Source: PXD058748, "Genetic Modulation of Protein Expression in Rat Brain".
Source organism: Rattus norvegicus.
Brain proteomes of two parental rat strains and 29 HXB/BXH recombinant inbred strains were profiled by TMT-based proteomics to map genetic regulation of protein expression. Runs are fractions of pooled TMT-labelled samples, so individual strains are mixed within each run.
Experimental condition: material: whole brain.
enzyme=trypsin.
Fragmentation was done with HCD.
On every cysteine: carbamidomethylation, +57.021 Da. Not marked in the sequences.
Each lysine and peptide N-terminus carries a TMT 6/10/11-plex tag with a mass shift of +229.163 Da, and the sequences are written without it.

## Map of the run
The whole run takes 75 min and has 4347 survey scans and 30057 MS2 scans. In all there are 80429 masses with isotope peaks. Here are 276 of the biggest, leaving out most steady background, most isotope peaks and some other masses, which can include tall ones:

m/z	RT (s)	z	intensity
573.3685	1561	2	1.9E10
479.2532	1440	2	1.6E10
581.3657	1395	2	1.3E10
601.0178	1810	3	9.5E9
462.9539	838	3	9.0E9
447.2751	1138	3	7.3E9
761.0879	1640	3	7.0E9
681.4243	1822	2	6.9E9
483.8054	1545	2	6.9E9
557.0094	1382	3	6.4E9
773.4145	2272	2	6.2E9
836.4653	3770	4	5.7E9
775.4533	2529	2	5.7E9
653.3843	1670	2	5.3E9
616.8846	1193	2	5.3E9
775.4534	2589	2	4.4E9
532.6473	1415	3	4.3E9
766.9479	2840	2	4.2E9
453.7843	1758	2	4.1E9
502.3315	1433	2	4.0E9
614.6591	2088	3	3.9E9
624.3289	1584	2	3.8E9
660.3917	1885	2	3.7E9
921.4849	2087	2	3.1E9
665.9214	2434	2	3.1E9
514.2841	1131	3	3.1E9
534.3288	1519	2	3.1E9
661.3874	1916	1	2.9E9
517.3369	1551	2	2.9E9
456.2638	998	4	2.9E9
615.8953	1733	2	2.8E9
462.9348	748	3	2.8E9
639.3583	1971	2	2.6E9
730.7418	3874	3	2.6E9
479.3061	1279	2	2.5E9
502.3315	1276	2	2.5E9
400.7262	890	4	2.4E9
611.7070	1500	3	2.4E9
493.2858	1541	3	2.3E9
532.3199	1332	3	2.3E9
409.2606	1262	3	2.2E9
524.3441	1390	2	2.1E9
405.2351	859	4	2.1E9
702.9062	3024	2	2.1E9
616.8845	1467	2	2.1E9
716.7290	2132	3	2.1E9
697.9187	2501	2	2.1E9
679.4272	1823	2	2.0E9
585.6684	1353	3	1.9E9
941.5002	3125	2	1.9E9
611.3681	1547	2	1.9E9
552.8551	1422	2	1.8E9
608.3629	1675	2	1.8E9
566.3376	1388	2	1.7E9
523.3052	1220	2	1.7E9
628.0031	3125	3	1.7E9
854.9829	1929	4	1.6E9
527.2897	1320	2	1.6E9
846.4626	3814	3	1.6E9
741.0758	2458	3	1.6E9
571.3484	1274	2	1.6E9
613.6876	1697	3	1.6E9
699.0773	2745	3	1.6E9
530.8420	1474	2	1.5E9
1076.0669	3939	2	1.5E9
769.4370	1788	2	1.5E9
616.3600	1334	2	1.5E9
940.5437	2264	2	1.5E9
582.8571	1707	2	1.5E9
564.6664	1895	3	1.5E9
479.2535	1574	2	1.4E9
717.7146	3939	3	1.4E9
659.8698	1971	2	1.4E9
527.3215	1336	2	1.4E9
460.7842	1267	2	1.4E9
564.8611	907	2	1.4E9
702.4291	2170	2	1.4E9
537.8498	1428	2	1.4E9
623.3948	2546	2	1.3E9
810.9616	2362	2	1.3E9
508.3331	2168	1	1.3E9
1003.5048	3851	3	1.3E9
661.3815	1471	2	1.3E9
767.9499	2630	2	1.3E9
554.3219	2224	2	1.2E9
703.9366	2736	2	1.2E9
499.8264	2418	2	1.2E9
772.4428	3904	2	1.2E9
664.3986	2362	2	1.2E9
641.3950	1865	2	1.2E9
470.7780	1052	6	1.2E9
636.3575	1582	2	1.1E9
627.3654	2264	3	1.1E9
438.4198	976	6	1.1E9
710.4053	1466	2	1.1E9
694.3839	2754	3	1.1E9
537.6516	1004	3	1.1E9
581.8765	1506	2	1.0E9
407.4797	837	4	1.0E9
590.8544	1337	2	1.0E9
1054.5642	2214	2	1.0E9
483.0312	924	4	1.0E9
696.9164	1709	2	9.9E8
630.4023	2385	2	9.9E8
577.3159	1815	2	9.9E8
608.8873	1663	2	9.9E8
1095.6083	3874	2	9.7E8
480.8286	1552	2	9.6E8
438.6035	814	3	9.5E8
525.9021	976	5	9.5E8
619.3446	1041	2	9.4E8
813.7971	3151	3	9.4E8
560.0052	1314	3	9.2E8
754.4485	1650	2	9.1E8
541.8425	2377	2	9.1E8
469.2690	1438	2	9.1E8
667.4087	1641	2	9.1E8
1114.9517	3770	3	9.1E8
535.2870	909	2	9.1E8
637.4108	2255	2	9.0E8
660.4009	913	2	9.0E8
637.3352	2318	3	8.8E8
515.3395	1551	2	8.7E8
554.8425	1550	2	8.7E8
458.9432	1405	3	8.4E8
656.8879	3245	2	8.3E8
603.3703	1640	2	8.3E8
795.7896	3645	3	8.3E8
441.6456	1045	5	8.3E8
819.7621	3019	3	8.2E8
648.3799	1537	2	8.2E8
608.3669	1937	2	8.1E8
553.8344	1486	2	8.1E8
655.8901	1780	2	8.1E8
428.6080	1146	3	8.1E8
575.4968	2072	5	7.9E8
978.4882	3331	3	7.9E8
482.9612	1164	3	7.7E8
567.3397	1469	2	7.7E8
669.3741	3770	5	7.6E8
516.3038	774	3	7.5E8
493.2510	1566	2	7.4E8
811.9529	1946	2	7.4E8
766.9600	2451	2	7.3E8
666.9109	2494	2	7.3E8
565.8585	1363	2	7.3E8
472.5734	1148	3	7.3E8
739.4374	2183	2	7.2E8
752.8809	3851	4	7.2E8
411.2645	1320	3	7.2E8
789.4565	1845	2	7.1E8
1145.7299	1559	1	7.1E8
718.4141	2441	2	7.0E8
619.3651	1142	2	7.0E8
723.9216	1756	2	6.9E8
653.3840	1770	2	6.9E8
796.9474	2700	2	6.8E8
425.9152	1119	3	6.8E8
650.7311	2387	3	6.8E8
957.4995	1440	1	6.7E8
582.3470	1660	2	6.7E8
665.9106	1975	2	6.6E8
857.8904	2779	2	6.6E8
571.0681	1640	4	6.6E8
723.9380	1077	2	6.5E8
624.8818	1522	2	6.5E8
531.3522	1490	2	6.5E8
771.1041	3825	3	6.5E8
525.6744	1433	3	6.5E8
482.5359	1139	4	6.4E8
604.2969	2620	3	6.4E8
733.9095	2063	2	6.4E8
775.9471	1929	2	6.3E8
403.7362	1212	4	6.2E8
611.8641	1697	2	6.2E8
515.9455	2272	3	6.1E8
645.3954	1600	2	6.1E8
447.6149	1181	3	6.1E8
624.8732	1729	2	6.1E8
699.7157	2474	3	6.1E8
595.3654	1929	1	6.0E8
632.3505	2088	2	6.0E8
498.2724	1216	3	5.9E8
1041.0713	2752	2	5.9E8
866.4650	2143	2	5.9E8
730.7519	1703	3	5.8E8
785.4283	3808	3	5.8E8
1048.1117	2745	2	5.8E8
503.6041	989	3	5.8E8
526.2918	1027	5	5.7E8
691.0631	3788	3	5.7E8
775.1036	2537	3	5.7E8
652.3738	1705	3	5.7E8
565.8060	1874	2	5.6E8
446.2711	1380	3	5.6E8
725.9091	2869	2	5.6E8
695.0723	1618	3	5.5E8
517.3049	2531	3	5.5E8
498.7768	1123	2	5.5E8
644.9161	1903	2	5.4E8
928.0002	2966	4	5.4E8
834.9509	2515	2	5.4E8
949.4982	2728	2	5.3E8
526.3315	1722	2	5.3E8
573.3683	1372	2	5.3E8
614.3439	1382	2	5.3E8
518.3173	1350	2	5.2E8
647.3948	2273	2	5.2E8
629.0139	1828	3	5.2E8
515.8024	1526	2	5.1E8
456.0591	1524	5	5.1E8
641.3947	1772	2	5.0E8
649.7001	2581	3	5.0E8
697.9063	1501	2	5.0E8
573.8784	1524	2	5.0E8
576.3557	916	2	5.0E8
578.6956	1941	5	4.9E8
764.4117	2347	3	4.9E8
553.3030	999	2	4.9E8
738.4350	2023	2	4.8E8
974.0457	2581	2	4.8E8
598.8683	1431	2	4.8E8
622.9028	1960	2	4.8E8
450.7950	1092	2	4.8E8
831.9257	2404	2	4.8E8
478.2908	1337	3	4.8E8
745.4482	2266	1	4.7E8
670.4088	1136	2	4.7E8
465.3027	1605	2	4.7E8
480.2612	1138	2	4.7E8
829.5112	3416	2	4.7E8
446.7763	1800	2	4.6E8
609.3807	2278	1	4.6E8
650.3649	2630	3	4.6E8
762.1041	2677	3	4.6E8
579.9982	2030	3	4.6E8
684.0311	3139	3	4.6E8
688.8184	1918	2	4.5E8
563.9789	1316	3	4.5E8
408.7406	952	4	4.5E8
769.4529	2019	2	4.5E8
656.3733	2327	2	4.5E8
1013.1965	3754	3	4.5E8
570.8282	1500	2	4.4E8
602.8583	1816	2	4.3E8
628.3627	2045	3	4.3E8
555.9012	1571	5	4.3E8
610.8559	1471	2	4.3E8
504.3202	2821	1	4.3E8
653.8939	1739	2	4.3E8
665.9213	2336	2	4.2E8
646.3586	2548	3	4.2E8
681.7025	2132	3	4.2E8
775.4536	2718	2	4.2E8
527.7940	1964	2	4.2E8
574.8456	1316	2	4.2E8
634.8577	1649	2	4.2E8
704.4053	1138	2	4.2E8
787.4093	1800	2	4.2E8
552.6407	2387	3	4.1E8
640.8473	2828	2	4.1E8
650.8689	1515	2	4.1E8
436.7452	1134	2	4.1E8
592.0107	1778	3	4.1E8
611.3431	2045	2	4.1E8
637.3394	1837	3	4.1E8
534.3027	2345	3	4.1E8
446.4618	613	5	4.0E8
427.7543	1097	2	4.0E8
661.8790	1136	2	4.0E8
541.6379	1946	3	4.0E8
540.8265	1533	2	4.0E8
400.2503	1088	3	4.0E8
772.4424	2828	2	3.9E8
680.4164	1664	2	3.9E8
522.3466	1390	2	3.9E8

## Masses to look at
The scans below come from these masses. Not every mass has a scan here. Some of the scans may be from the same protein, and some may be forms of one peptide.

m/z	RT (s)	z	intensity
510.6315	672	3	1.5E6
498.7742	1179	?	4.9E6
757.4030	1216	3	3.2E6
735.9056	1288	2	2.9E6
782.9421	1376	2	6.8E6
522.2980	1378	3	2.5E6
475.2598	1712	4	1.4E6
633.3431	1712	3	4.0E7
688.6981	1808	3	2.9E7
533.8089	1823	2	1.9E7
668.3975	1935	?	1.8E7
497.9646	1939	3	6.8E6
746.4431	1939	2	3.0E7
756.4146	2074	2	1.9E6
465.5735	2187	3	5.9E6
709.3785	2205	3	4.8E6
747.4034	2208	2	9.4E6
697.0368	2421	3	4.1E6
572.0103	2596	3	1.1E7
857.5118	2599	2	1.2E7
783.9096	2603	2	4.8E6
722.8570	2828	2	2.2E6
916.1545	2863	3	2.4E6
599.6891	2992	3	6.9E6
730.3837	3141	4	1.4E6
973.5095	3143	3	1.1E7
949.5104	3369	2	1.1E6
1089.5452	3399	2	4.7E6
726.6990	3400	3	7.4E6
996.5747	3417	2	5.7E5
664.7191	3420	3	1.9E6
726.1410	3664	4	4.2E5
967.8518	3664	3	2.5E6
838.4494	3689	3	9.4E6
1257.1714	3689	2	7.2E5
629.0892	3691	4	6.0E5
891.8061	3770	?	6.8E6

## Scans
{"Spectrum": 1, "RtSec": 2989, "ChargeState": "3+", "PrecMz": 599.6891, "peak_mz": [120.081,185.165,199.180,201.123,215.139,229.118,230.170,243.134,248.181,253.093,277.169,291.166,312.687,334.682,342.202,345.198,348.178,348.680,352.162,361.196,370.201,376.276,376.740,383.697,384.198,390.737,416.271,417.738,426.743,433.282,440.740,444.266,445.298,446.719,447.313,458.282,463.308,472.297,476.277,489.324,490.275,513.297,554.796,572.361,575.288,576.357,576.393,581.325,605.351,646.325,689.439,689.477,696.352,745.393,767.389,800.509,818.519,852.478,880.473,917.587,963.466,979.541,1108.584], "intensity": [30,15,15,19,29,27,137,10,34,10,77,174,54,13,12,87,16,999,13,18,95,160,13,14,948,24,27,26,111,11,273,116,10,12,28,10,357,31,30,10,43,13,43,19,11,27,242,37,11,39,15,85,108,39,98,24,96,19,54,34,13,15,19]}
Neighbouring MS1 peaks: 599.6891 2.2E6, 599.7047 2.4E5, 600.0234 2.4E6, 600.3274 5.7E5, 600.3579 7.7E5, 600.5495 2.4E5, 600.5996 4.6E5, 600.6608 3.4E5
Identified fragments:
  376.276 y1 +K
  463.308 y2 +S
  576.393 y3 +I
  689.477 y4 +I
  818.519 y5 +E
  917.587 y6 +V
  345.198 b1 +D
  444.266 b2 +V
  581.325 b3 +H
  291.166 b3 2+
  696.352 b4 +D
  348.680 b4 2+
  767.389 b5 +A
  384.198 b5 2+
  880.473 b6 +L
  440.740 b6 2+
  979.541 b7 +V
  490.275 b7 2+
  1108.584 b8 +E
  554.796 b8 2+
  445.298 y2-H2O
  800.509 y5-H2O
  416.271 a2
  852.478 a6
  201.123 IS internal
  215.139 EI-CO internal
  229.118 VE internal
  243.134 EI internal
  253.093 HD internal
  342.202 LVE internal
  352.162 VHD internal
  230.170 whole tag
Possible identities:
1) DVHDALVEIISK [high, 99%]
From: Methionine synthase reductase (Mtrr, Q498R1)

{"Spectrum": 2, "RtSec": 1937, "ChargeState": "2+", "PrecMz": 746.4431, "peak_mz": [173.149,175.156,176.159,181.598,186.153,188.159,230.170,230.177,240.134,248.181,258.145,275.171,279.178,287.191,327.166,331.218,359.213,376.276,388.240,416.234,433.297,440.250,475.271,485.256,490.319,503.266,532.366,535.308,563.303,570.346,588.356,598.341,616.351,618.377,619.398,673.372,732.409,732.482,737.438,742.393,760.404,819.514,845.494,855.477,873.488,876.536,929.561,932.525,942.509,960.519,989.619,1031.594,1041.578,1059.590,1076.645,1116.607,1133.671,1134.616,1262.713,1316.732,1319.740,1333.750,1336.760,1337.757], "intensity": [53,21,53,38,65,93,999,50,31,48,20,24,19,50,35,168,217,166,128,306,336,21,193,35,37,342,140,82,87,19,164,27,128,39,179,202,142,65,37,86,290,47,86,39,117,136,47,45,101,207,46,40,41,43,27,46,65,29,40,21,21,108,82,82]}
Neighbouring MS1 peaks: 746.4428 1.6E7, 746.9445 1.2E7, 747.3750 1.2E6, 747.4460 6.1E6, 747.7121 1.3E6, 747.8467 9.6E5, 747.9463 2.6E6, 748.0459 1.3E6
Identified fragments:
  376.276 y1 +K
  433.297 y2 +G
  532.366 y3 +V
  619.398 y4 +S
  732.482 y5 +L
  819.514 y6 +S
  876.536 y7 +G
  989.619 y8 +L
  1076.645 y9 +S
  1133.671 y10 +G
  359.213 b1 +E
  416.234 b2 +G
  503.266 b3 +S
  616.351 b4 +L
  673.372 b5 +G
  760.404 b6 +S
  873.488 b7 +L
  960.519 b8 +S
  1059.590 b9 +V
  1116.607 b10 +G
  485.256 b3-H2O
  598.341 b4-H2O
  742.393 b6-H2O
  855.477 b7-H2O
  942.509 b8-H2O
  1041.578 b9-H2O
  331.218 a1
  388.240 a2
  475.271 a3
  588.356 a4
  732.409 a6
  845.494 a7
  932.525 a8
  1031.594 a9
  737.438 precursor-H2O 2+
  240.134 GSL-H2O internal
  258.145 GSL internal
  230.170 whole tag
Possible identities:
1) EGSLGSLSVGK [high, 99%]
From: Coiled-coil domain containing 136 (Ccdc136, D4AAR7)

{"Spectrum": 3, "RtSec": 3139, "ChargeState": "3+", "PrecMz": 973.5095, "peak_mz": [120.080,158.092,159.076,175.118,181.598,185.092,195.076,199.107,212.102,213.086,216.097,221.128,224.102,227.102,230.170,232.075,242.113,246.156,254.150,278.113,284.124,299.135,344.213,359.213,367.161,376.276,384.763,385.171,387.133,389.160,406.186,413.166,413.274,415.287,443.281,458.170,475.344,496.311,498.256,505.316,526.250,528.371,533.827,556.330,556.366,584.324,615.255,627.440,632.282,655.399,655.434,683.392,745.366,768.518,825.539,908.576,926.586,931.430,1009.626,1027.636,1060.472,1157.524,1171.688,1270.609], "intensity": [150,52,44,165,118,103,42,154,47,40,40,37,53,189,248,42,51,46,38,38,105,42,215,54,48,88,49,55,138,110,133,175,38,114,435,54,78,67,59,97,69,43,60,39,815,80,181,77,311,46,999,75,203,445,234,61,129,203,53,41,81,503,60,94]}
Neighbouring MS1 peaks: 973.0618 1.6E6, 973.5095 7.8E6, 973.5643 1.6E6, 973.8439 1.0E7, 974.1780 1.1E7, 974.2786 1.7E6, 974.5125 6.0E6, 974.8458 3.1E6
Identified fragments:
  175.118 y1 +R
  246.156 y2 +A
  406.186 y3 +C
  632.282 y5 +PE
  745.366 y6 +L
  931.430 y8 +GE
  1060.472 y9 +E
  1157.524 y10 +P
  1270.609 y11 +L
  344.213 b1 +N
  443.281 b2 +V
  556.366 b3 +L
  655.434 b4 +V
  768.518 b5 +I
  825.539 b6 +G
  926.586 b7 +T
  1027.636 b8 +T
  1171.688 b10 +GS
  158.092 y1-NH3
  389.160 y3-NH3
  615.255 y5-NH3
  908.576 b7-H2O
  1009.626 b8-H2O
  415.287 a2
  528.371 a3
  627.440 a4
  159.076 GT internal
  199.107 PE-CO internal
  216.097 SQ internal
  227.102 PE internal
  232.075 CA internal
  284.124 PEG internal
  387.133 PEC internal
  413.166 PEGE internal
  458.170 PECA internal
  526.250 PEGEL internal
  120.080 imm. F
  230.170 whole tag
Possible identities:
1) NVLVIGTTGSQTTFLPEGELPECAR [high, 99%]
From: DNA damage inducible 1 homolog 2 (Ddi2, A0A8I5Y0Y2)

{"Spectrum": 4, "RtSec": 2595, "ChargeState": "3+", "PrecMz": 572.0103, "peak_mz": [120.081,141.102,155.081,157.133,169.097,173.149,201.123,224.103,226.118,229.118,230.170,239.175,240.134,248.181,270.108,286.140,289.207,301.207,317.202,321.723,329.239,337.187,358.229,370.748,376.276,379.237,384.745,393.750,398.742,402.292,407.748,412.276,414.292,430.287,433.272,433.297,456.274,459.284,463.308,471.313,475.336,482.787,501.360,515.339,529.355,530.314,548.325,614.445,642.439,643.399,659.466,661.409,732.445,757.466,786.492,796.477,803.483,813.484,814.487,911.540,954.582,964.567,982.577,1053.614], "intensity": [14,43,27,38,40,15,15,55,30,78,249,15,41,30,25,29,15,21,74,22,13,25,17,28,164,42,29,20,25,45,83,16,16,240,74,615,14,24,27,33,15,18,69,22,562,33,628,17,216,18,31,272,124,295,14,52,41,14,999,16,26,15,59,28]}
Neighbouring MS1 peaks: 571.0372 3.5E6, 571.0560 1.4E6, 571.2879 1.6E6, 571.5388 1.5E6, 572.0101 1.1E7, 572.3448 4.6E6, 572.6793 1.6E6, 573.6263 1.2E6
Identified fragments:
  376.276 y1 +K
  433.297 y2 +G
  548.325 y3 +D
  661.409 y4 +L
  732.445 y5 +A
  803.483 y6 +A
  317.202 b1 +S
  430.287 b2 +L
  529.355 b3 +V
  642.439 b4 +L
  757.466 b5 +D
  814.487 b6 +G
  911.540 b7 +P
  982.577 b8 +A
  1053.614 b9 +A
  530.314 y3-H2O
  643.399 y4-H2O
  412.276 b2-H2O
  796.477 b6-H2O
  964.567 b8-H2O
  289.207 a1
  402.292 a2
  501.360 a3
  614.445 a4
  786.492 a6
  954.582 a8
  141.102 PA-CO internal
  155.081 GP internal
  169.097 PA internal
  201.123 LD-CO internal
  226.118 GPA internal
  229.118 LD internal
  240.134 PAA internal
  270.108 DGP internal
  286.140 LDG internal
  230.170 whole tag
Possible identities:
1) SLVLDGPAALDGK [high, 99%]
From: Membrane-associated guanylate kinase, WW and PDZ domain-containing protein 1 (Magi1, Q4L1J4)

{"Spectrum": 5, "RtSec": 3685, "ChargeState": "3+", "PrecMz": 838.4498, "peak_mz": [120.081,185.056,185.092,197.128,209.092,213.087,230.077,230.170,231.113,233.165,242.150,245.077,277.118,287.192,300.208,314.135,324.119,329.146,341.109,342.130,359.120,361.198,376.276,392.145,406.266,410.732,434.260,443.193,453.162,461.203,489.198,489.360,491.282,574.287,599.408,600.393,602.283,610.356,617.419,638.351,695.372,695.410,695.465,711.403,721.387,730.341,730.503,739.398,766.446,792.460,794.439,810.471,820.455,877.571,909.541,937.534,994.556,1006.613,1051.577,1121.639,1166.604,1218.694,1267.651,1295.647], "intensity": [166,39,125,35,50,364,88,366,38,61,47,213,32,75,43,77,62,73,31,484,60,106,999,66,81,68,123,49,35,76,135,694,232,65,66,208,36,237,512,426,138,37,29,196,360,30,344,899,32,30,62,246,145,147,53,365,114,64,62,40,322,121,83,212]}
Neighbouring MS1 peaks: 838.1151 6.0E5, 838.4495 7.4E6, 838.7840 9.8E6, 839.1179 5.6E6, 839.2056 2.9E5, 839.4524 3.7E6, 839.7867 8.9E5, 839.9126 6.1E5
Identified fragments:
  376.276 y1 +K
  489.360 y2 +I
  617.419 y3 +Q
  730.503 y4 +L
  877.571 y5 +F
  1006.613 y6 +E
  1121.639 y7 +D
  1218.694 y8 +P
  287.192 b1 +G
  434.260 b2 +F
  491.282 b3 +G
  638.351 b4 +F
  739.398 b5 +T
  937.534 b7 +VV
  994.556 b8 +G
  1051.577 b9 +G
  1166.604 b10 +D
  1295.647 b11 +E
  599.408 y3-H2O
  600.393 y3-NH3
  721.387 b5-H2O
  820.455 b6-H2O
  406.266 a2
  610.356 a4
  711.403 a5
  909.541 a7
  1267.651 a11
  185.092 PD-CO internal
  213.087 PD internal
  230.077 GGD internal
  242.150 LQ internal
  245.077 DE internal
  277.118 EF internal
  324.119 DEP-H2O internal
  329.146 VGGD internal
  342.130 DEP internal
  359.120 GGDE internal
  392.145 DEF internal
  489.198 PDEF internal
  602.283 PDEFL internal
  730.341 PDEFLQ internal
  120.081 imm. F
  230.170 whole tag
Possible identities:
1) GFGFTVVGGDEPDEFLQIK [high, 99%]
From: Membrane-associated guanylate kinase, WW and PDZ domain-containing protein 1 (Magi1, Q4L1J4)

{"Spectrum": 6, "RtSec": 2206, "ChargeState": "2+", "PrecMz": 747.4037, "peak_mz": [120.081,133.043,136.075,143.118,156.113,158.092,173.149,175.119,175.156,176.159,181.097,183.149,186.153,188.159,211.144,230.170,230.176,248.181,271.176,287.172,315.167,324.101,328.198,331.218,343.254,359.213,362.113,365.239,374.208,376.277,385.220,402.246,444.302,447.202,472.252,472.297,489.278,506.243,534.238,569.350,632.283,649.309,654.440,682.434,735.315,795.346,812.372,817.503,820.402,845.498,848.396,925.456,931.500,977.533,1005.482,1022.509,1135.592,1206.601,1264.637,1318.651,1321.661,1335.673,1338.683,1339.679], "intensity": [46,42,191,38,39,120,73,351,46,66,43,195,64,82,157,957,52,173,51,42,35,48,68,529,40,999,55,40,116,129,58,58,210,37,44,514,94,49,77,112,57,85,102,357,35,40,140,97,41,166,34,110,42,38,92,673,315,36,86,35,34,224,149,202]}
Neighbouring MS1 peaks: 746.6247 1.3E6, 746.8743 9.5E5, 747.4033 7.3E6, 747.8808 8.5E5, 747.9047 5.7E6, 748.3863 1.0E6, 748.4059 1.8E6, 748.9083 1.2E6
Identified fragments:
  175.119 y1 +R
  402.246 y4 +GGL
  489.278 y5 +S
  649.309 y6 +C
  812.372 y7 +Y
  925.456 y8 +L
  1022.509 y9 +P
  1135.592 y10 +L
  359.213 b1 +E
  472.297 b2 +L
  569.350 b3 +P
  682.434 b4 +L
  845.498 b5 +Y
  1206.601 b9
  158.092 y1-NH3
  271.176 y2-NH3
  328.198 y3-NH3
  385.220 y4-NH3
  472.252 y5-NH3
  632.283 y6-NH3
  795.346 y7-NH3
  1005.482 y9-NH3
  331.218 a1
  444.302 a2
  654.440 a4
  817.503 a5
  183.149 LP-CO internal
  211.144 LP internal
  315.167 SGGL internal
  324.101 YC internal
  362.113 CSGG internal
  374.208 PLY internal
  534.238 PLYC internal
  133.043 imm. C(cam)
  136.075 imm. Y
  230.170 whole tag
Possible identities:
1) ELPLYCSGGLR [high, 99%]
From: Beclin-1 (Becn1, Q91XJ1)

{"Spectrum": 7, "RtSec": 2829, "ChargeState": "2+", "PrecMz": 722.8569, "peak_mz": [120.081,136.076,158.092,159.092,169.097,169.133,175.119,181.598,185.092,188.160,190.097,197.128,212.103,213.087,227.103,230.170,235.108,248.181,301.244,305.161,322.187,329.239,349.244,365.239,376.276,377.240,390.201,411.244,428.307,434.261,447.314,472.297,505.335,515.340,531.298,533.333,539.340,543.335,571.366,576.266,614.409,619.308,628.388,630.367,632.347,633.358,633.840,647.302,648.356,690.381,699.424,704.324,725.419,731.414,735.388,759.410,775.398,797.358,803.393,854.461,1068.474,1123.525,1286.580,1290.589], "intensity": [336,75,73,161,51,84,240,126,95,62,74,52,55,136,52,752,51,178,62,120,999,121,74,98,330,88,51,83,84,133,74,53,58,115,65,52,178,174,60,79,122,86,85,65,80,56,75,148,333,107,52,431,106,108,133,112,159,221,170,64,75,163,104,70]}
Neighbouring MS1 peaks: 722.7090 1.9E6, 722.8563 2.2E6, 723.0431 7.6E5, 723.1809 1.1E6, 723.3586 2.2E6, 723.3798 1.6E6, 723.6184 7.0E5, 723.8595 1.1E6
Identified fragments:
  175.119 y1 +R
  322.187 y2 +F
  797.358 y6
  1068.474 y9 +GVD
  377.240 b1 +F
  434.261 b2 +G
  533.333 b3 +V
  648.356 b4 +D
  735.388 b5 +S
  1123.525 b8 +WSD
  158.092 y1-NH3
  305.161 y2-NH3
  349.244 a1
  505.335 a3
  120.081 imm. F
  159.092 imm. W
  230.170 whole tag
Possible identities:
1) FGVDSWSDFR [high, 99%]
From: Inactive tyrosine-protein kinase PEAK1 (Peak1, D4A563)

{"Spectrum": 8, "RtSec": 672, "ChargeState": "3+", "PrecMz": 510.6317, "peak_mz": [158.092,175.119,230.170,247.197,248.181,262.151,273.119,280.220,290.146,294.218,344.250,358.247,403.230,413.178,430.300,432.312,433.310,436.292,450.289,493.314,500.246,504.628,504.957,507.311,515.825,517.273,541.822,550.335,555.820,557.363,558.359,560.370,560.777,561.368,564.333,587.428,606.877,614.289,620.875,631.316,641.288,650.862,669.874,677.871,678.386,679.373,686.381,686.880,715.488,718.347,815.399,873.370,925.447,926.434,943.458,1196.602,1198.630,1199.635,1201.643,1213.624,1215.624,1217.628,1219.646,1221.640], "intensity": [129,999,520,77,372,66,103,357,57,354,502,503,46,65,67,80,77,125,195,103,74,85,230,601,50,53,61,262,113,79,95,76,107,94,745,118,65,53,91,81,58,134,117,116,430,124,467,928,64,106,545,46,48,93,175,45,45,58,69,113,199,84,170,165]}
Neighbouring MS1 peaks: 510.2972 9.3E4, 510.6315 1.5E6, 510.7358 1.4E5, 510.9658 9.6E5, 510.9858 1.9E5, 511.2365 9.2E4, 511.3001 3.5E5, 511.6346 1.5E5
Identified fragments:
  175.119 y1 +R
  290.146 y2 +D
  403.230 y3 +L
  517.273 y4 +N
  631.316 y5 +N
  718.347 y6 +S
  815.399 y7 +P
  943.458 y8 +Q
  587.428 b1 +K
  294.218 b1 2+
  715.488 b2 +Q
  358.247 b2 2+
  450.289 b4 2+ +PS
  507.311 b5 2+ +N
  564.333 b6 2+ +N
  620.875 b7 2+ +L
  678.386 b8 2+ +D
  158.092 y1-NH3
  273.119 y2-NH3
  500.246 y4-NH3
  614.289 y5-NH3
  925.447 y8-H2O
  926.434 y8-NH3
  555.820 b6-NH3 2+
  669.874 b8-NH3 2+
  504.628 precursor-H2O 3+
  504.957 precursor-NH3 3+
  413.178 PSNN internal
  641.288 PSNNLD internal
  230.170 whole tag
Possible identities:
1) KQPSNNLDR [high, 99%]
From: Protein kinase C alpha type (Prkca, P05696)

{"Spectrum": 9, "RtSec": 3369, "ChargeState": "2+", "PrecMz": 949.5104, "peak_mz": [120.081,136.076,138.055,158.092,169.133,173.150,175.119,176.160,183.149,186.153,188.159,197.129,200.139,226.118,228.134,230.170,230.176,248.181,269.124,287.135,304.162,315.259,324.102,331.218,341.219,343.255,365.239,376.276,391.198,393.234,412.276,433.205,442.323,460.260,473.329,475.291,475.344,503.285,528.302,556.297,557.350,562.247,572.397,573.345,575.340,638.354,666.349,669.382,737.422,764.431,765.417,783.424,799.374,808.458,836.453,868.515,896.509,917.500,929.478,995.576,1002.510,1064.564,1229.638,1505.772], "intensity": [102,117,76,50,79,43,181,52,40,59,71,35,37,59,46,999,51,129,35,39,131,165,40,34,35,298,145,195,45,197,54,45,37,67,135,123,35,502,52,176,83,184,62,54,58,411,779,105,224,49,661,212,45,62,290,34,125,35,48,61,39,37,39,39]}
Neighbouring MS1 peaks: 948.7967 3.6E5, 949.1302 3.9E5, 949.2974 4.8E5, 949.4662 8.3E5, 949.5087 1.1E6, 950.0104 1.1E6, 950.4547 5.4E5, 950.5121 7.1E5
Identified fragments:
  175.119 y1 +R
  304.162 y2 +E
  433.205 y3 +E
  562.247 y4 +E
  1002.510 y8
  1229.638 y10 +NL
  1505.772 y12 +YL
  393.234 b1 +Y
  556.297 b2 +Y
  669.382 b3 +L
  783.424 b4 +N
  896.509 b5 +L
  995.576 b6 +V
  158.092 y1-NH3
  287.135 y2-NH3
  765.417 b4-H2O
  365.239 a1
  528.302 a2
  868.515 a5
  341.219 LNL internal
  391.198 YLN internal
  136.076 imm. Y
  230.170 whole tag
Possible identities:
1) YYLNLVLIDEEER [high, 99%]
From: Similar to Vacuolar protein sorting 26 homolog (VPS26 protein homolog), isoform CRA_a (Vps26b, M0R4K2)

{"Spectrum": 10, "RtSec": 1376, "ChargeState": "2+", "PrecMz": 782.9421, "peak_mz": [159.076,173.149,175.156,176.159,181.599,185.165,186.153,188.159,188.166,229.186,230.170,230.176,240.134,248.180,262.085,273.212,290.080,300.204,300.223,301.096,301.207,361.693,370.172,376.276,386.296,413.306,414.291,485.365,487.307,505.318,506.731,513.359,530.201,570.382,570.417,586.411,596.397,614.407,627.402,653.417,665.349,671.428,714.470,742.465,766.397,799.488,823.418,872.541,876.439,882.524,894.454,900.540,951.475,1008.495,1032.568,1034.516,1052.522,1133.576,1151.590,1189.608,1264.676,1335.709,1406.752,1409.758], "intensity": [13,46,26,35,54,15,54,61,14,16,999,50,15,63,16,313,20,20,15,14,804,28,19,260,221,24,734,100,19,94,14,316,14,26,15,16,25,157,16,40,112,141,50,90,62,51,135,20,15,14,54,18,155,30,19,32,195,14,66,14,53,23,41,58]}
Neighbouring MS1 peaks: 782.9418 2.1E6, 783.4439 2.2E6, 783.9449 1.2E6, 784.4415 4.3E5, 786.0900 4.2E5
Identified fragments:
  376.276 y1 +K
  505.318 y2 +E
  665.349 y3 +C
  766.397 y4 +T
  823.418 y5 +G
  894.454 y6 +A
  951.475 y7 +G
  1052.522 y8 +T
  1151.590 y9 +V
  1264.676 y10 +L
  301.207 b1 +A
  414.291 b2 +L
  513.359 b3 +V
  614.407 b4 +T
  671.428 b5 +G
  742.465 b6 +A
  799.488 b7 +G
  900.540 b8 +T
  1189.608 b10 +CE
  487.307 y2-H2O
  876.439 y6-H2O
  1034.516 y8-H2O
  1133.576 y9-H2O
  596.397 b4-H2O
  653.417 b5-H2O
  882.524 b8-H2O
  273.212 a1
  386.296 a2
  485.365 a3
  586.411 a4
  714.470 a6
  872.541 a8
  159.076 TG internal
  262.085 TC internal
  290.080 CE internal
  230.170 whole tag
Possible identities:
1) ALVTGAGTCEK [high, 99%]
From: Insulin-like growth factor-binding protein 2 (Igfbp2, P12843)

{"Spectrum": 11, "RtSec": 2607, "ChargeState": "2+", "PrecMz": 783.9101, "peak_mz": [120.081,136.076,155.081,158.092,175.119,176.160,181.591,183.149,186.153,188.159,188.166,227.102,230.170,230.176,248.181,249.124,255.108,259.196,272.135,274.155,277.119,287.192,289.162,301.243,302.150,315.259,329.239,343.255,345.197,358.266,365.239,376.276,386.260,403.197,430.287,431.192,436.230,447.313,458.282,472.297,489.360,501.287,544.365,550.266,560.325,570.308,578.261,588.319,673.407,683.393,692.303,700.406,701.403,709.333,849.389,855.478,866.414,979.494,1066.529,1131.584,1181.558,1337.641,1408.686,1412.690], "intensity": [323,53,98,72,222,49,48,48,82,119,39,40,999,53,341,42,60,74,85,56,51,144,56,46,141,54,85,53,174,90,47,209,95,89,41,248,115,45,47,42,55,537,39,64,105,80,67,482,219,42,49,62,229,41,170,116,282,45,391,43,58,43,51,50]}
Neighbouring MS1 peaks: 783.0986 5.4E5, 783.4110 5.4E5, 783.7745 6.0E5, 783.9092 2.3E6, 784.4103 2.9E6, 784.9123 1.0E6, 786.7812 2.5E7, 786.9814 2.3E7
Identified fragments:
  175.119 y1 +R
  289.162 y2 +N
  436.230 y3 +F
  866.414 y7
  979.494 y8 +I
  1066.529 y9 +S
  1181.558 y10 +D
  287.192 b1 +G
  386.260 b2 +V
  501.287 b3 +D
  588.319 b4 +S
  701.403 b5 +I
  855.478 b7 +PG
  1131.584 b9 +FE
  158.092 y1-NH3
  272.135 y2-NH3
  849.389 y7-NH3
  570.308 b4-H2O
  683.393 b5-H2O
  259.196 a1
  358.266 a2
  560.325 a4
  673.407 a5
  155.081 PG internal
  249.124 FE-CO internal
  277.119 FE internal
  302.150 PGF internal
  431.192 PGFE internal
  578.261 PGFEF internal
  692.303 PGFEFN internal
  120.081 imm. F
  230.170 whole tag
Possible identities:
1) GVDSIPGFEFNR [high, 99%]
From: Aminopeptidase B (Rnpep, O09175)

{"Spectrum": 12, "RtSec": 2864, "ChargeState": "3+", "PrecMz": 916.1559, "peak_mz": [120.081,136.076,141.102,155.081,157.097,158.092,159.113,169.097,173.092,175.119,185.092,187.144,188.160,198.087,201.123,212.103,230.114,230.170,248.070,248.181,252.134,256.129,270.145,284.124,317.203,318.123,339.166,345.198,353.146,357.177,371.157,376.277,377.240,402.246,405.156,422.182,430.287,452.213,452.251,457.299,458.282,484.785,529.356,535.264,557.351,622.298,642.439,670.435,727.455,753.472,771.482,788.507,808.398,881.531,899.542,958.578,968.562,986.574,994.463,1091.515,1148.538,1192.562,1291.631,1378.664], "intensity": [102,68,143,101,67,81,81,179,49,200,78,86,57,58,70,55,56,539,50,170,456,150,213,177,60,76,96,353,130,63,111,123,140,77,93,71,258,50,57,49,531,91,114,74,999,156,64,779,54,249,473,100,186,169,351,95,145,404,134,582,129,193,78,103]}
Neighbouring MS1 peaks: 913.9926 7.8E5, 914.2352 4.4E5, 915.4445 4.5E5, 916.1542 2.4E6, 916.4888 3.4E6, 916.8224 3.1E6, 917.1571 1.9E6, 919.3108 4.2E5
Identified fragments:
  175.119 y1 +R
  422.182 y3 +SC
  535.264 y4 +L
  622.298 y5 +S
  808.398 y7 +SV
  994.463 y9 +GE
  1091.515 y10 +P
  1192.562 y11 +T
  1291.631 y12 +V
  1378.664 y13 +S
  345.198 b1 +D
  458.282 b2 +I
  557.351 b3 +V
  670.435 b4 +L
  771.482 b5 +T
  899.542 b6 +Q
  986.574 b7 +S
  158.092 y1-NH3
  318.123 y2-NH3
  405.156 y3-NH3
  753.472 b5-H2O
  881.531 b6-H2O
  968.562 b7-H2O
  317.203 a1
  430.287 a2
  529.356 a3
  642.439 a4
  958.578 a7
  141.102 PA-CO internal
  155.081 PG internal
  157.097 SP-CO internal
  169.097 PA internal
  173.092 AT internal
  185.092 SP internal
  201.123 LS internal
  212.103 TQ-H2O internal
  230.114 TQ internal
  248.070 SC internal
  252.134 PAT-H2O internal
  256.129 SPA internal
  270.145 PAT internal
  284.124 PGE internal
  357.177 SPAT internal
  371.157 PGES internal
  230.170 whole tag
Possible identities:
1) DIVLTQSPATLSVTPGESVSLSCR [high, 99%]
From: Ig-like domain-containing protein (ENSRNOG00000067079, A0A8I6AB22)

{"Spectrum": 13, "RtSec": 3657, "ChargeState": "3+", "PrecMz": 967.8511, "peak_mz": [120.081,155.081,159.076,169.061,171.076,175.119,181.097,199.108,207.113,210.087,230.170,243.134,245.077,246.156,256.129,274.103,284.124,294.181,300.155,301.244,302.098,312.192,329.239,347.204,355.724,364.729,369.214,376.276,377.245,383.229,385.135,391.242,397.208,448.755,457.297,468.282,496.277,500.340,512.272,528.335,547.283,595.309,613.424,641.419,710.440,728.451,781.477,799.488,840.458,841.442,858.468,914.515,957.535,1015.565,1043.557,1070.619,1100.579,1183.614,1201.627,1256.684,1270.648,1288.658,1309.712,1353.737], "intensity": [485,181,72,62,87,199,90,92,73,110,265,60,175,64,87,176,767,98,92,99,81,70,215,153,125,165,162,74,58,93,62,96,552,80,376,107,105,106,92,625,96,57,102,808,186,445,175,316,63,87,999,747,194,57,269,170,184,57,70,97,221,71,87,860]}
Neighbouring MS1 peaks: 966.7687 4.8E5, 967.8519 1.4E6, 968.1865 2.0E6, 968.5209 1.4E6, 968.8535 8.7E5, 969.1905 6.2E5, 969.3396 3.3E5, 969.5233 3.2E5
Identified fragments:
  175.119 y1 +R
  246.156 y2 +A
  347.204 y3 +T
  547.283 y5 +AE
  858.468 y8 +PTL
  957.535 y9 +V
  1070.619 y10 +L
  1256.684 y12 +GE
  1353.737 y13 +P
  329.239 b1 +V
  457.297 b2 +Q
  528.335 b3 +A
  641.419 b4 +L
  728.451 b5 +S
  799.488 b6 +A
  914.515 b7 +D
  1043.557 b8 +E
  1100.579 b9 +G
  1201.627 b10 +T
  1288.658 b11 +S
  840.458 y8-H2O
  841.442 y8-NH3
  710.440 b5-H2O
  781.477 b6-H2O
  1183.614 b10-H2O
  1270.648 b11-H2O
  301.244 a1
  500.340 a3
  613.424 a4
  1015.565 a8
  155.081 PG internal
  159.076 SA internal
  181.097 PT-H2O internal
  199.108 PT internal
  243.134 EL internal
  245.077 DE internal
  274.103 SAD internal
  284.124 PGE internal
  294.181 PTL-H2O internal
  300.155 GEL internal
  302.098 DEG internal
  312.192 PTL internal
  383.229 PTLA internal
  397.208 LPGE internal
  496.277 PGELV internal
  512.272 PTLAE internal
  120.081 imm. F
  230.170 whole tag
Possible identities:
1) VQALSADEGTSFLPGELVPTLAETAR [high, 99%]
From: exo-alpha-sialidase (Neu4, A0ABK0LTJ9)

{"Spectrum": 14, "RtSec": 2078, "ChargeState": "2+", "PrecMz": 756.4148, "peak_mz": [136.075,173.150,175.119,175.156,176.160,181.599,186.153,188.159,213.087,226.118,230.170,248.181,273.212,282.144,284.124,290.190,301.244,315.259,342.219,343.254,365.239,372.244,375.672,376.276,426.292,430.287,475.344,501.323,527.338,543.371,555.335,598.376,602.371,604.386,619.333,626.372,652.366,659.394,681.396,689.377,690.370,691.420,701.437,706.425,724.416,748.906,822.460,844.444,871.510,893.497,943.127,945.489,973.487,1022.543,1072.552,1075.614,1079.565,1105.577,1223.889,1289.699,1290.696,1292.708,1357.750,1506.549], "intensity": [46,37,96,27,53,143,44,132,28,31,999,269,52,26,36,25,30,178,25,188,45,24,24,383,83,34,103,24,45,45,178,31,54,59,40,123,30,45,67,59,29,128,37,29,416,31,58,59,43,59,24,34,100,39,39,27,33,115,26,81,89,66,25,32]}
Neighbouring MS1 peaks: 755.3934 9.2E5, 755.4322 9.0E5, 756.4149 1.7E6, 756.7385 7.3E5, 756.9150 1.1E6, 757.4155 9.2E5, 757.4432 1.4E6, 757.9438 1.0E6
Identified fragments:
  376.276 y1 +K
  475.344 y2 +V
  604.386 y3 +E
  691.420 y4 +S
  822.460 y5 +M
  893.497 y6 +A
  1022.543 y7 +E
  343.254 b1 +L
  619.333 b3 +M[Oxidation]E
  690.370 b4 +A
  1105.577 y8-CH4SO
  426.292 b2-CH4SO
  555.335 b3-CH4SO
  626.372 b4-CH4SO
  844.444 b6-CH4SO
  973.487 b7-CH4SO
  1072.552 b8-CH4SO
  315.259 a1
  724.416 precursor-CH4SO 2+
  230.170 whole tag
Possible identities:
1) LM[Oxidation]EAMSEVK [high, 99%]
From: Vacuolar protein sorting-associated protein 33B (Vps33b, Q63616)

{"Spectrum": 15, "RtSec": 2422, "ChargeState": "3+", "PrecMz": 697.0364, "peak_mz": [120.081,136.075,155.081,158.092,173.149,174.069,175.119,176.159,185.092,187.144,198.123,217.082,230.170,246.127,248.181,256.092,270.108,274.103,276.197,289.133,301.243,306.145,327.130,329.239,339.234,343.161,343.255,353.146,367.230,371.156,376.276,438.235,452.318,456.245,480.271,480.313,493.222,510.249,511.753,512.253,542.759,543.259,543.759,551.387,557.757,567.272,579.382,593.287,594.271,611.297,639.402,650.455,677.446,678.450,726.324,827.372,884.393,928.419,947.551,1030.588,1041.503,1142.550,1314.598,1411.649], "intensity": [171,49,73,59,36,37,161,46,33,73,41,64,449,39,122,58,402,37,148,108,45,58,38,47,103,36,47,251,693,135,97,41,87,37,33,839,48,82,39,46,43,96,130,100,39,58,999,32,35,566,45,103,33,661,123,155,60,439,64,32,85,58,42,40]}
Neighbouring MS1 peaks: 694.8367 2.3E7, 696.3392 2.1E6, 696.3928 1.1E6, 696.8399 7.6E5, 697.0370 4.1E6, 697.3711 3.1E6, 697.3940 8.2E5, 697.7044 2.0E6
Identified fragments:
  175.119 y1 +R
  510.249 y4 +GFM
  611.297 y5 +T
  726.324 y6 +D
  827.372 y7 +T
  928.419 y8 +T
  1041.503 y9 +I
  1142.550 y10 +T
  1314.598 y12 +GD
  1411.649 y13 +P
  367.230 b1 +H
  480.313 b2 +L
  579.382 b3 +V
  678.450 b4 +V
  947.551 b7 +PGD
  158.092 y1-NH3
  289.133 y2-NH3
  493.222 y4-NH3
  593.287 y5-H2O
  594.271 y5-NH3
  512.253 y9-H2O 2+
  1030.588 b8-H2O
  339.234 a1
  452.318 a2
  551.387 a3
  650.455 a4
  155.081 PG internal
  217.082 DT internal
  256.092 GDT-H2O internal
  270.108 PGD internal
  274.103 GDT internal
  306.145 TGF internal
  371.156 PGDT internal
  120.081 imm. F
  230.170 whole tag
Possible identities:
1) HLVVPGDTITTDTGFMR [high, 99%]
From: Exosome complex component RRP4 (Exosc2, A6JU28)

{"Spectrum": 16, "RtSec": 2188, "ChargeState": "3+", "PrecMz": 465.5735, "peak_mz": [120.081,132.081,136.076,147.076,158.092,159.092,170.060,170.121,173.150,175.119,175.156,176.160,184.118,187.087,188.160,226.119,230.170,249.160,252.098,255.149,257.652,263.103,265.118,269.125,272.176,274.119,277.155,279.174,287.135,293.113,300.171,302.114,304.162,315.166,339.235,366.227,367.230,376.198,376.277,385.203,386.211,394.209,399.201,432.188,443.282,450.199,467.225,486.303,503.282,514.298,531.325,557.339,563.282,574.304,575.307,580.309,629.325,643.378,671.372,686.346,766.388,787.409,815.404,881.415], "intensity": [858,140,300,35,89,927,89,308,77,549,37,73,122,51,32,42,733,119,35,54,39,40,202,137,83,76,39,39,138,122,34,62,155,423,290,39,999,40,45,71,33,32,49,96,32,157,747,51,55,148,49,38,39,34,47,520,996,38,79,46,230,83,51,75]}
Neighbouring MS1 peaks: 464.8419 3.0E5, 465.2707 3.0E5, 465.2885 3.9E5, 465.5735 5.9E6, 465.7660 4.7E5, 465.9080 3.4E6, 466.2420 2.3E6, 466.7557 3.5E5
Identified fragments:
  175.119 y1 +R
  304.162 y2 +E
  467.225 y3 +Y
  580.309 y4 +L
  766.388 y5 +W
  881.415 y6 +D
  367.230 b1 +H
  184.118 b1 2+
  514.298 b2 +F
  257.652 b2 2+
  629.325 b3 +D
  315.166 b3 2+
  815.404 b4 +W
  158.092 y1-NH3
  287.135 y2-NH3
  450.199 y3-NH3
  563.282 y4-NH3
  399.201 b4-H2O 2+
  339.235 a1
  486.303 a2
  787.409 a4
  249.160 LY-CO internal
  263.103 FD internal
  265.118 YE-CO internal
  272.176 WL-CO internal
  274.119 DW-CO internal
  277.155 LY internal
  293.113 YE internal
  300.171 WL internal
  302.114 DW internal
  120.081 imm. F
  136.076 imm. Y
  159.092 imm. W
  230.170 whole tag
Possible identities:
1) HFDWLYER [high, 99%]
From: Sorting nexin 9 (Snx9, A0A8I6A3C7)

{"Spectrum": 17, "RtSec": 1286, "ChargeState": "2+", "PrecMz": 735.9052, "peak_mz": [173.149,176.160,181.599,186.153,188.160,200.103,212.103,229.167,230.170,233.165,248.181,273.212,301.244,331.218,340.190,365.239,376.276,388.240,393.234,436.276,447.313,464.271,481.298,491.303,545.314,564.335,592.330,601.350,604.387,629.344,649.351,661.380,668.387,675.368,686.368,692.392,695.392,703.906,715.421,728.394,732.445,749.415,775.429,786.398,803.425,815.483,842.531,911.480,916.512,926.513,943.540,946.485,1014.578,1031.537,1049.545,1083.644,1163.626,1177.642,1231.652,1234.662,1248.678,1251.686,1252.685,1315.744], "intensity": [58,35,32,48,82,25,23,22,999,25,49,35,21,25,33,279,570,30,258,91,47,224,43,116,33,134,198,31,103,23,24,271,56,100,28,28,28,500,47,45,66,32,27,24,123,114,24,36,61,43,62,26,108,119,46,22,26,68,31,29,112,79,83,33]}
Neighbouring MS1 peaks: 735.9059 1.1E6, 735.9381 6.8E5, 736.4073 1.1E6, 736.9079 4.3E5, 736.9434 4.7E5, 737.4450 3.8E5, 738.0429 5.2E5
Identified fragments:
  376.276 y1 +K
  491.303 y2 +D
  604.387 y3 +L
  732.445 y4 +Q
  393.234 b1 +Y
  464.271 b2 +A
  592.330 b3 +Q
  715.421 y4-NH3
  815.483 y5-CH4SO
  943.540 y6-CH4SO
  1014.578 y7-CH4SO
  675.368 b4-CH4SO
  803.425 b5-CH4SO
  916.512 b6-CH4SO
  1031.537 b7-CH4SO
  365.239 a1
  436.276 a2
  564.335 a3
  703.906 precursor-CH4SO 2+
  230.170 whole tag
Possible identities:
1) YAQM[Oxidation]QLDK [high, 99%]
From: Beclin-1 (Becn1, Q91XJ1)

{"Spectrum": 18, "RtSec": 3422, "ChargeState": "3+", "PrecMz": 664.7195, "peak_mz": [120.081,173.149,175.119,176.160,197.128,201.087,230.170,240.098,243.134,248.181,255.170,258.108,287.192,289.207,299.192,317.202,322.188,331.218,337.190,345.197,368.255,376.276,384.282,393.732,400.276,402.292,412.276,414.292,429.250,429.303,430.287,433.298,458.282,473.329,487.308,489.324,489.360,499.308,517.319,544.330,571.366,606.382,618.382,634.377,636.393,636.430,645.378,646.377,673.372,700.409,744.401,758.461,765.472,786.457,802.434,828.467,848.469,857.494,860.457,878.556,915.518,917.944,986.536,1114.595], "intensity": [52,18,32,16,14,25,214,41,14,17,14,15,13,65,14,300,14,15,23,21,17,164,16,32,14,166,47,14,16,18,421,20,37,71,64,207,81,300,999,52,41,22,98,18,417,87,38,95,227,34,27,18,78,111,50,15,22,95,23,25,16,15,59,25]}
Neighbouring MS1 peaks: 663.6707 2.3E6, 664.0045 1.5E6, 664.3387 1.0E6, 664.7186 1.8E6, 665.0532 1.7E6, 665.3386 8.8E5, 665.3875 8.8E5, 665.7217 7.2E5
Identified fragments:
  376.276 y1 +K
  489.360 y2 +I
  636.430 y3 +F
  765.472 y4 +E
  878.556 y5 +L
  331.218 b1 +T
  430.287 b2 +V
  544.330 b3 +N
  673.372 b4 +E
  786.457 b5 +L
  857.494 b6 +A
  986.536 b7 +E
  1114.595 b8 +Q
  412.276 b2-H2O
  402.292 a2
  645.378 a4
  758.461 a5
  120.081 imm. F
  230.170 whole tag
Possible identities:
1) TVNELAEQLEFIK [high, 99%]
From: Laminin subunit beta-1 (Lamb1, A0A8I5ZQ25)

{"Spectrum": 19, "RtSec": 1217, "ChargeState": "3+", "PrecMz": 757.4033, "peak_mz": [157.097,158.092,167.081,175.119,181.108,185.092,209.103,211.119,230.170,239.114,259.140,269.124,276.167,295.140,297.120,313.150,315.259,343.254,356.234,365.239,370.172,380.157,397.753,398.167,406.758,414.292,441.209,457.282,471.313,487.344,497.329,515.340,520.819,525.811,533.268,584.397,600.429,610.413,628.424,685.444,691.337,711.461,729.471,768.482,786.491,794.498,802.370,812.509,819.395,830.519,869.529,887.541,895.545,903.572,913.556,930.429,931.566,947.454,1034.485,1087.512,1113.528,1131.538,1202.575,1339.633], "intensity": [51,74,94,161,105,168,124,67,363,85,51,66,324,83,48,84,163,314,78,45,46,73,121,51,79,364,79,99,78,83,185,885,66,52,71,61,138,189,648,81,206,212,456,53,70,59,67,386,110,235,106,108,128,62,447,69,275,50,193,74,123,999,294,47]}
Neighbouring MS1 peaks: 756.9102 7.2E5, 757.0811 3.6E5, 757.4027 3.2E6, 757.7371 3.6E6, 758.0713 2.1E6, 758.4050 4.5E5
Identified fragments:
  175.119 y1 +R
  276.167 y2 +T
  533.268 y4 +QE
  691.337 y6 +GT
  819.395 y7 +Q
  947.454 y8 +Q
  1034.485 y9 +S
  1131.538 y10 +P
  1202.575 y11 +A
  1339.633 y12 +H
  343.254 b1 +I
  414.292 b2 +A
  515.340 b3 +T
  628.424 b4 +I
  729.471 b5 +T
  830.519 b6 +T
  931.566 b7 +T
  158.092 y1-NH3
  259.140 y2-NH3
  802.370 y7-NH3
  930.429 y8-NH3
  1113.528 y10-H2O
  497.329 b3-H2O
  610.413 b4-H2O
  711.461 b5-H2O
  812.509 b6-H2O
  913.556 b7-H2O
  525.811 b8-H2O 2+
  315.259 a1
  487.344 a3
  600.429 a4
  903.572 a7
  157.097 PS-CO internal
  167.081 PS-H2O internal
  181.108 HA-CO internal
  185.092 PS internal
  209.103 HA internal
  211.119 TH-CO internal
  239.114 TH internal
  295.140 PSQ-H2O internal
  313.150 PSQ internal
  441.209 TTTH internal
  230.170 whole tag
Possible identities:
1) IATITTTHAPSQQGTQETR [high, 99%]
From: Membrane-associated guanylate kinase, WW and PDZ domain-containing protein 1 (Magi1, Q4L1J4)

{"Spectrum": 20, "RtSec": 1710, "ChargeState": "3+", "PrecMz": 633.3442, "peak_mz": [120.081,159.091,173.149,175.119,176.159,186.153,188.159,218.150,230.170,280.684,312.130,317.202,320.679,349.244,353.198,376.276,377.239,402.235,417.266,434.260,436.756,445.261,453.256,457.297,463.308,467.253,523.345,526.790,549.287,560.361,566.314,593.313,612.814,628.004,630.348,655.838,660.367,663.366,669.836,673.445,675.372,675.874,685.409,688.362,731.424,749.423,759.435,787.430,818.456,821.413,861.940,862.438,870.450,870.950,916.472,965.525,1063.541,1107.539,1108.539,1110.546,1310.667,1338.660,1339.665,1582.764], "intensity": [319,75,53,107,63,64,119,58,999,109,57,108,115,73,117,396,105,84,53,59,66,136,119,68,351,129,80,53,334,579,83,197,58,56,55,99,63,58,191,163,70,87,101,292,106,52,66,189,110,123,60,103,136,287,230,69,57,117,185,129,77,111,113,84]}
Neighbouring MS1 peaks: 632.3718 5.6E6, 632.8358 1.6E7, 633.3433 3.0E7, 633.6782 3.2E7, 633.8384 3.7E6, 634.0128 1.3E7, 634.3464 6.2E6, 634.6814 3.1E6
Identified fragments:
  376.276 y1 +K
  463.308 y2 +S
  560.361 y3 +P
  280.684 y3 2+
  731.424 y5 +GN
  818.456 y6 +S
  965.525 y7 +F
  675.372 y10 2+ +RVE
  377.239 b1 +F
  434.260 b2 +G
  549.287 b3 +D
  353.198 b4 2+ +R
  467.253 b6 2+ +VE
  612.814 b9 2+ +FSG
  1338.660 b10 +N
  669.836 b10 2+
  688.362 b4-NH3
  787.430 b5-NH3
  916.472 b6-NH3
  1063.541 b7-NH3
  349.244 a1
  1310.667 a10
  120.081 imm. F
  230.170 whole tag
  675.874 y10 2+ 13C
  1339.665 b10 13C
Possible identities:
1) FGDRVEFSGNPSK [high, 99%]
From: Sodium channel regulatory subunit beta-2 (Scn2b, P54900)

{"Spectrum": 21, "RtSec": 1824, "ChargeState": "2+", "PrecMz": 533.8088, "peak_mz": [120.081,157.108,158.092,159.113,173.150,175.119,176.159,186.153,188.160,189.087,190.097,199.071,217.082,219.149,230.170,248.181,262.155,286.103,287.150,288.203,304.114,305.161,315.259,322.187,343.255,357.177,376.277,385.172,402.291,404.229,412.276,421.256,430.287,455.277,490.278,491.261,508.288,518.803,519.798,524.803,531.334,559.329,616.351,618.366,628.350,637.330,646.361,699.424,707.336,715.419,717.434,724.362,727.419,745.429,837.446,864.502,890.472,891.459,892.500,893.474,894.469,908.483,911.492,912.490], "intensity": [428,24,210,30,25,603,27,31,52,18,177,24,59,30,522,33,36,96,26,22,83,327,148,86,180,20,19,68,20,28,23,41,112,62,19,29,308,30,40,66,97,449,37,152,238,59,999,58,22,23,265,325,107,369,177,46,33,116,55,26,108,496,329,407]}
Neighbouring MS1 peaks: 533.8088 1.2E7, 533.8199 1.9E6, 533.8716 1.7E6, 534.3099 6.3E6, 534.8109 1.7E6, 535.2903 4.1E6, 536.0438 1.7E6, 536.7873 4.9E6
Identified fragments:
  175.119 y1 +R
  322.187 y2 +F
  421.256 y3 +V
  508.288 y4 +S
  637.330 y5 +E
  724.362 y6 +S
  343.255 b1 +L
  430.287 b2 +S
  559.329 b3 +E
  646.361 b4 +S
  745.429 b5 +V
  892.500 b6 +F
  157.108 y1-H2O
  158.092 y1-NH3
  305.161 y2-NH3
  404.229 y3-NH3
  490.278 y4-H2O
  491.261 y4-NH3
  707.336 y6-NH3
  412.276 b2-H2O
  628.350 b4-H2O
  727.419 b5-H2O
  315.259 a1
  402.291 a2
  531.334 a3
  618.366 a4
  717.434 a5
  864.502 a6
  524.803 precursor-H2O 2+
  189.087 SE-CO internal
  199.071 SE-H2O internal
  217.082 SE internal
  286.103 SES-H2O internal
  304.114 SES internal
  120.081 imm. F
  230.170 whole tag
Possible identities:
1) LSESVFR [high, 99%]
From: Huntingtin-interacting protein 1-related protein (Hip1r, Q99PW9)

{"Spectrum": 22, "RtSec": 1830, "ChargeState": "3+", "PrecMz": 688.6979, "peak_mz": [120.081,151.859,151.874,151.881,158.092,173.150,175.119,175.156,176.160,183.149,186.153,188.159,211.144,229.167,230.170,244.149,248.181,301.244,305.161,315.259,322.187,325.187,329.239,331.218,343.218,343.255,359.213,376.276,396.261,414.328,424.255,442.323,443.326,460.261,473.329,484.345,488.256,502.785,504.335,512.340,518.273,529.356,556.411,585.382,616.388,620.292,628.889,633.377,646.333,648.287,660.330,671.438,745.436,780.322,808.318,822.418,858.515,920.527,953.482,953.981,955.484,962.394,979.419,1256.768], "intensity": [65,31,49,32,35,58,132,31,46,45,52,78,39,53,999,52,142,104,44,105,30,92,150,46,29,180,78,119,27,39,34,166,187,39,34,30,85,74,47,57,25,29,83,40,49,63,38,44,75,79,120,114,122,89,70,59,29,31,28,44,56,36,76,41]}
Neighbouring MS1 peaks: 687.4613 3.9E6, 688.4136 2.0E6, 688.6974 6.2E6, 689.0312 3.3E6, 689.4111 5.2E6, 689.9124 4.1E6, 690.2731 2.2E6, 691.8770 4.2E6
Identified fragments:
  175.119 y1 +R
  322.187 y2 +F
  745.436 y6
  1256.768 y9 +PGK
  628.889 y9 2+
  359.213 b1 +E
  488.256 b2 +E
  648.287 b3 +C
  808.318 b4 +C
  962.394 b6 +PG
  660.330 b7 2+ +K
  822.418 b10 2+ +PLN
  158.092 y1-NH3
  305.161 y2-NH3
  518.273 y4-NH3
  331.218 a1
  460.261 a2
  620.292 a3
  780.322 a4
  325.187 PLN internal
  424.255 PLNV internal
  512.340 PGK internal
  120.081 imm. F
  230.170 whole tag
Possible identities:
1) EECCPGKPLNVFR [high, 99%]
From: Leucine--tRNA ligase, cytoplasmic (Lars1, Q5PPJ6)

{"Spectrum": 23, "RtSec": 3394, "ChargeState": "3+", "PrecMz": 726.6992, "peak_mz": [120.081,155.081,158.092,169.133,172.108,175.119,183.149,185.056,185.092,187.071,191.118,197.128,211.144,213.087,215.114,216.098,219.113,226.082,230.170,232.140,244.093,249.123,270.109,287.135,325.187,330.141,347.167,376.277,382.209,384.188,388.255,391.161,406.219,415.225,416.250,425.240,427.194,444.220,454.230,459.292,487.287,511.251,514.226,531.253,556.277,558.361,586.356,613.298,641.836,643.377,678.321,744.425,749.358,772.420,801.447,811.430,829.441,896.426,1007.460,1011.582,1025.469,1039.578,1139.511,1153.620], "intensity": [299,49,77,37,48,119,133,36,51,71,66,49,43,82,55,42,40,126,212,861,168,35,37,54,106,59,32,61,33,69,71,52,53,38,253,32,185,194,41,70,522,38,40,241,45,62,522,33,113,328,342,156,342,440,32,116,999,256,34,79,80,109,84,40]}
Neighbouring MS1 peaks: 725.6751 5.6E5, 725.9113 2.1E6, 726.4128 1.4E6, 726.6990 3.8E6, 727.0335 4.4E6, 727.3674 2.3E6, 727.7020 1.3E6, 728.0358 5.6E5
Identified fragments:
  175.119 y1 +R
  232.140 y2 +G
  347.167 y3 +D
  444.220 y4 +P
  531.253 y5 +S
  678.321 y6 +F
  749.358 y7 +A
  896.426 y8 +F
  1025.469 y9 +E
  1139.511 y10 +N
  416.250 b1 +W
  487.287 b2 +A
  586.356 b3 +V
  643.377 b4 +G
  772.420 b5 +E
  829.441 b6 +G
  1039.578 b8 +PL
  1153.620 b9 +N
  158.092 y1-NH3
  215.114 y2-NH3
  330.141 y3-NH3
  427.194 y4-NH3
  514.226 y5-NH3
  1007.460 y9-H2O
  811.430 b6-H2O
  388.255 a1
  459.292 a2
  558.361 a3
  744.425 a5
  801.447 a6
  1011.582 a8
  155.081 GP internal
  183.149 PL-CO internal
  185.092 SP internal
  187.071 GE internal
  191.118 FA-CO internal
  211.144 PL internal
  213.087 PD internal
  216.098 NE-CO internal
  219.113 FA internal
  226.082 NE-H2O internal
  244.093 NE internal
  270.109 PDG internal
  325.187 PLN internal
  382.209 GPLN internal
  391.161 NEF internal
  454.230 PLNE internal
  120.081 imm. F
  230.170 whole tag
Possible identities:
1) WAVGEGPLNEFAFSPDGR [high, 99%]
From: DM1 locus, WD repeat containing (Dmwd, F1M3D2)

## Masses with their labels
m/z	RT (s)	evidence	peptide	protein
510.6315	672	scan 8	KQPSNNLDR	Prkca
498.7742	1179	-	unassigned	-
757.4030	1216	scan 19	IATITTTHAPSQQGTQETR	Magi1
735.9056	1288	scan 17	YAQM[Oxidation]QLDK	Becn1
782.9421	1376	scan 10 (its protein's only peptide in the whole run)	ALVTGAGTCEK	Igfbp2 (rests on one peptide)
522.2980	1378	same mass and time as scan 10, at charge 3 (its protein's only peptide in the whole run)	ALVTGAGTCEK	Igfbp2 (rests on one peptide)
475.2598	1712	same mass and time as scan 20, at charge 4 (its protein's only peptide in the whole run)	FGDRVEFSGNPSK	Scn2b (rests on one peptide)
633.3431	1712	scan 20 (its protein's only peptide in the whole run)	FGDRVEFSGNPSK	Scn2b (rests on one peptide)
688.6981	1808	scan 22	EECCPGKPLNVFR	Lars1
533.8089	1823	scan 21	LSESVFR	Hip1r
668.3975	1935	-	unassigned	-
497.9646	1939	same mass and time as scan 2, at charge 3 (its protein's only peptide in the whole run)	EGSLGSLSVGK	Ccdc136 (rests on one peptide)
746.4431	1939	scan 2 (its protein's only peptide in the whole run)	EGSLGSLSVGK	Ccdc136 (rests on one peptide)
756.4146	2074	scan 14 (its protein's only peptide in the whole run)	LM[Oxidation]EAMSEVK	Vps33b (rests on one peptide)
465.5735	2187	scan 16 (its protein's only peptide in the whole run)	HFDWLYER	Snx9 (rests on one peptide)
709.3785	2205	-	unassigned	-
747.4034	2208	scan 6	ELPLYCSGGLR	Becn1
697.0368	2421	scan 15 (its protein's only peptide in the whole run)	HLVVPGDTITTDTGFMR	Exosc2 (rests on one peptide)
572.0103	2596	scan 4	SLVLDGPAALDGK	Magi1
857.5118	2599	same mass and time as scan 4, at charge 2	SLVLDGPAALDGK	Magi1
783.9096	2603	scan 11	GVDSIPGFEFNR	Rnpep
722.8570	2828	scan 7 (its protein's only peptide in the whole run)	FGVDSWSDFR	Peak1 (rests on one peptide)
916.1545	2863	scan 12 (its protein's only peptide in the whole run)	DIVLTQSPATLSVTPGESVSLSCR	Ig-like domain-containing protein (A0A8I6AB22) (rests on one peptide)
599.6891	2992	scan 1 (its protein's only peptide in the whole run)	DVHDALVEIISK	Mtrr (rests on one peptide)
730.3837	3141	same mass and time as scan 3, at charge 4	NVLVIGTTGSQTTFLPEGELPECAR	Ddi2
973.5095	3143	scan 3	NVLVIGTTGSQTTFLPEGELPECAR	Ddi2
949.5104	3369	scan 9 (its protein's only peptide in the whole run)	YYLNLVLIDEEER	Vps26b (rests on one peptide)
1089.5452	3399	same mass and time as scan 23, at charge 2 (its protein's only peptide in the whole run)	WAVGEGPLNEFAFSPDGR	Dmwd (rests on one peptide)
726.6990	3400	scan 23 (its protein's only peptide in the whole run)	WAVGEGPLNEFAFSPDGR	Dmwd (rests on one peptide)
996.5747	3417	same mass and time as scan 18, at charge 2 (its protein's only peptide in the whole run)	TVNELAEQLEFIK	Lamb1 (rests on one peptide)
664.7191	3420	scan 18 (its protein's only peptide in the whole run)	TVNELAEQLEFIK	Lamb1 (rests on one peptide)
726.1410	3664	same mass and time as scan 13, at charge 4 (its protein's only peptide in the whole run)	VQALSADEGTSFLPGELVPTLAETAR	Neu4 (rests on one peptide)
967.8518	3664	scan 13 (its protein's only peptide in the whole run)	VQALSADEGTSFLPGELVPTLAETAR	Neu4 (rests on one peptide)
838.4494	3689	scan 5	GFGFTVVGGDEPDEFLQIK	Magi1
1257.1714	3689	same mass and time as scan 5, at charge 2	GFGFTVVGGDEPDEFLQIK	Magi1
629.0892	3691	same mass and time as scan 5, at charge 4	GFGFTVVGGDEPDEFLQIK	Magi1
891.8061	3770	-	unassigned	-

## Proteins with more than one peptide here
- Scans 4, 5 and 19: 3 peptides of Membrane-associated guanylate kinase, WW and PDZ domain-containing protein 1 (Magi1, Q4L1J4). These scans cover residues 480-511 and 1107-1125 of its 1255 residues.
- Scans 6 and 17: 2 peptides of Beclin-1 (Becn1, Q91XJ1). These scans cover residues 254-261 and 346-356 of its 448 residues.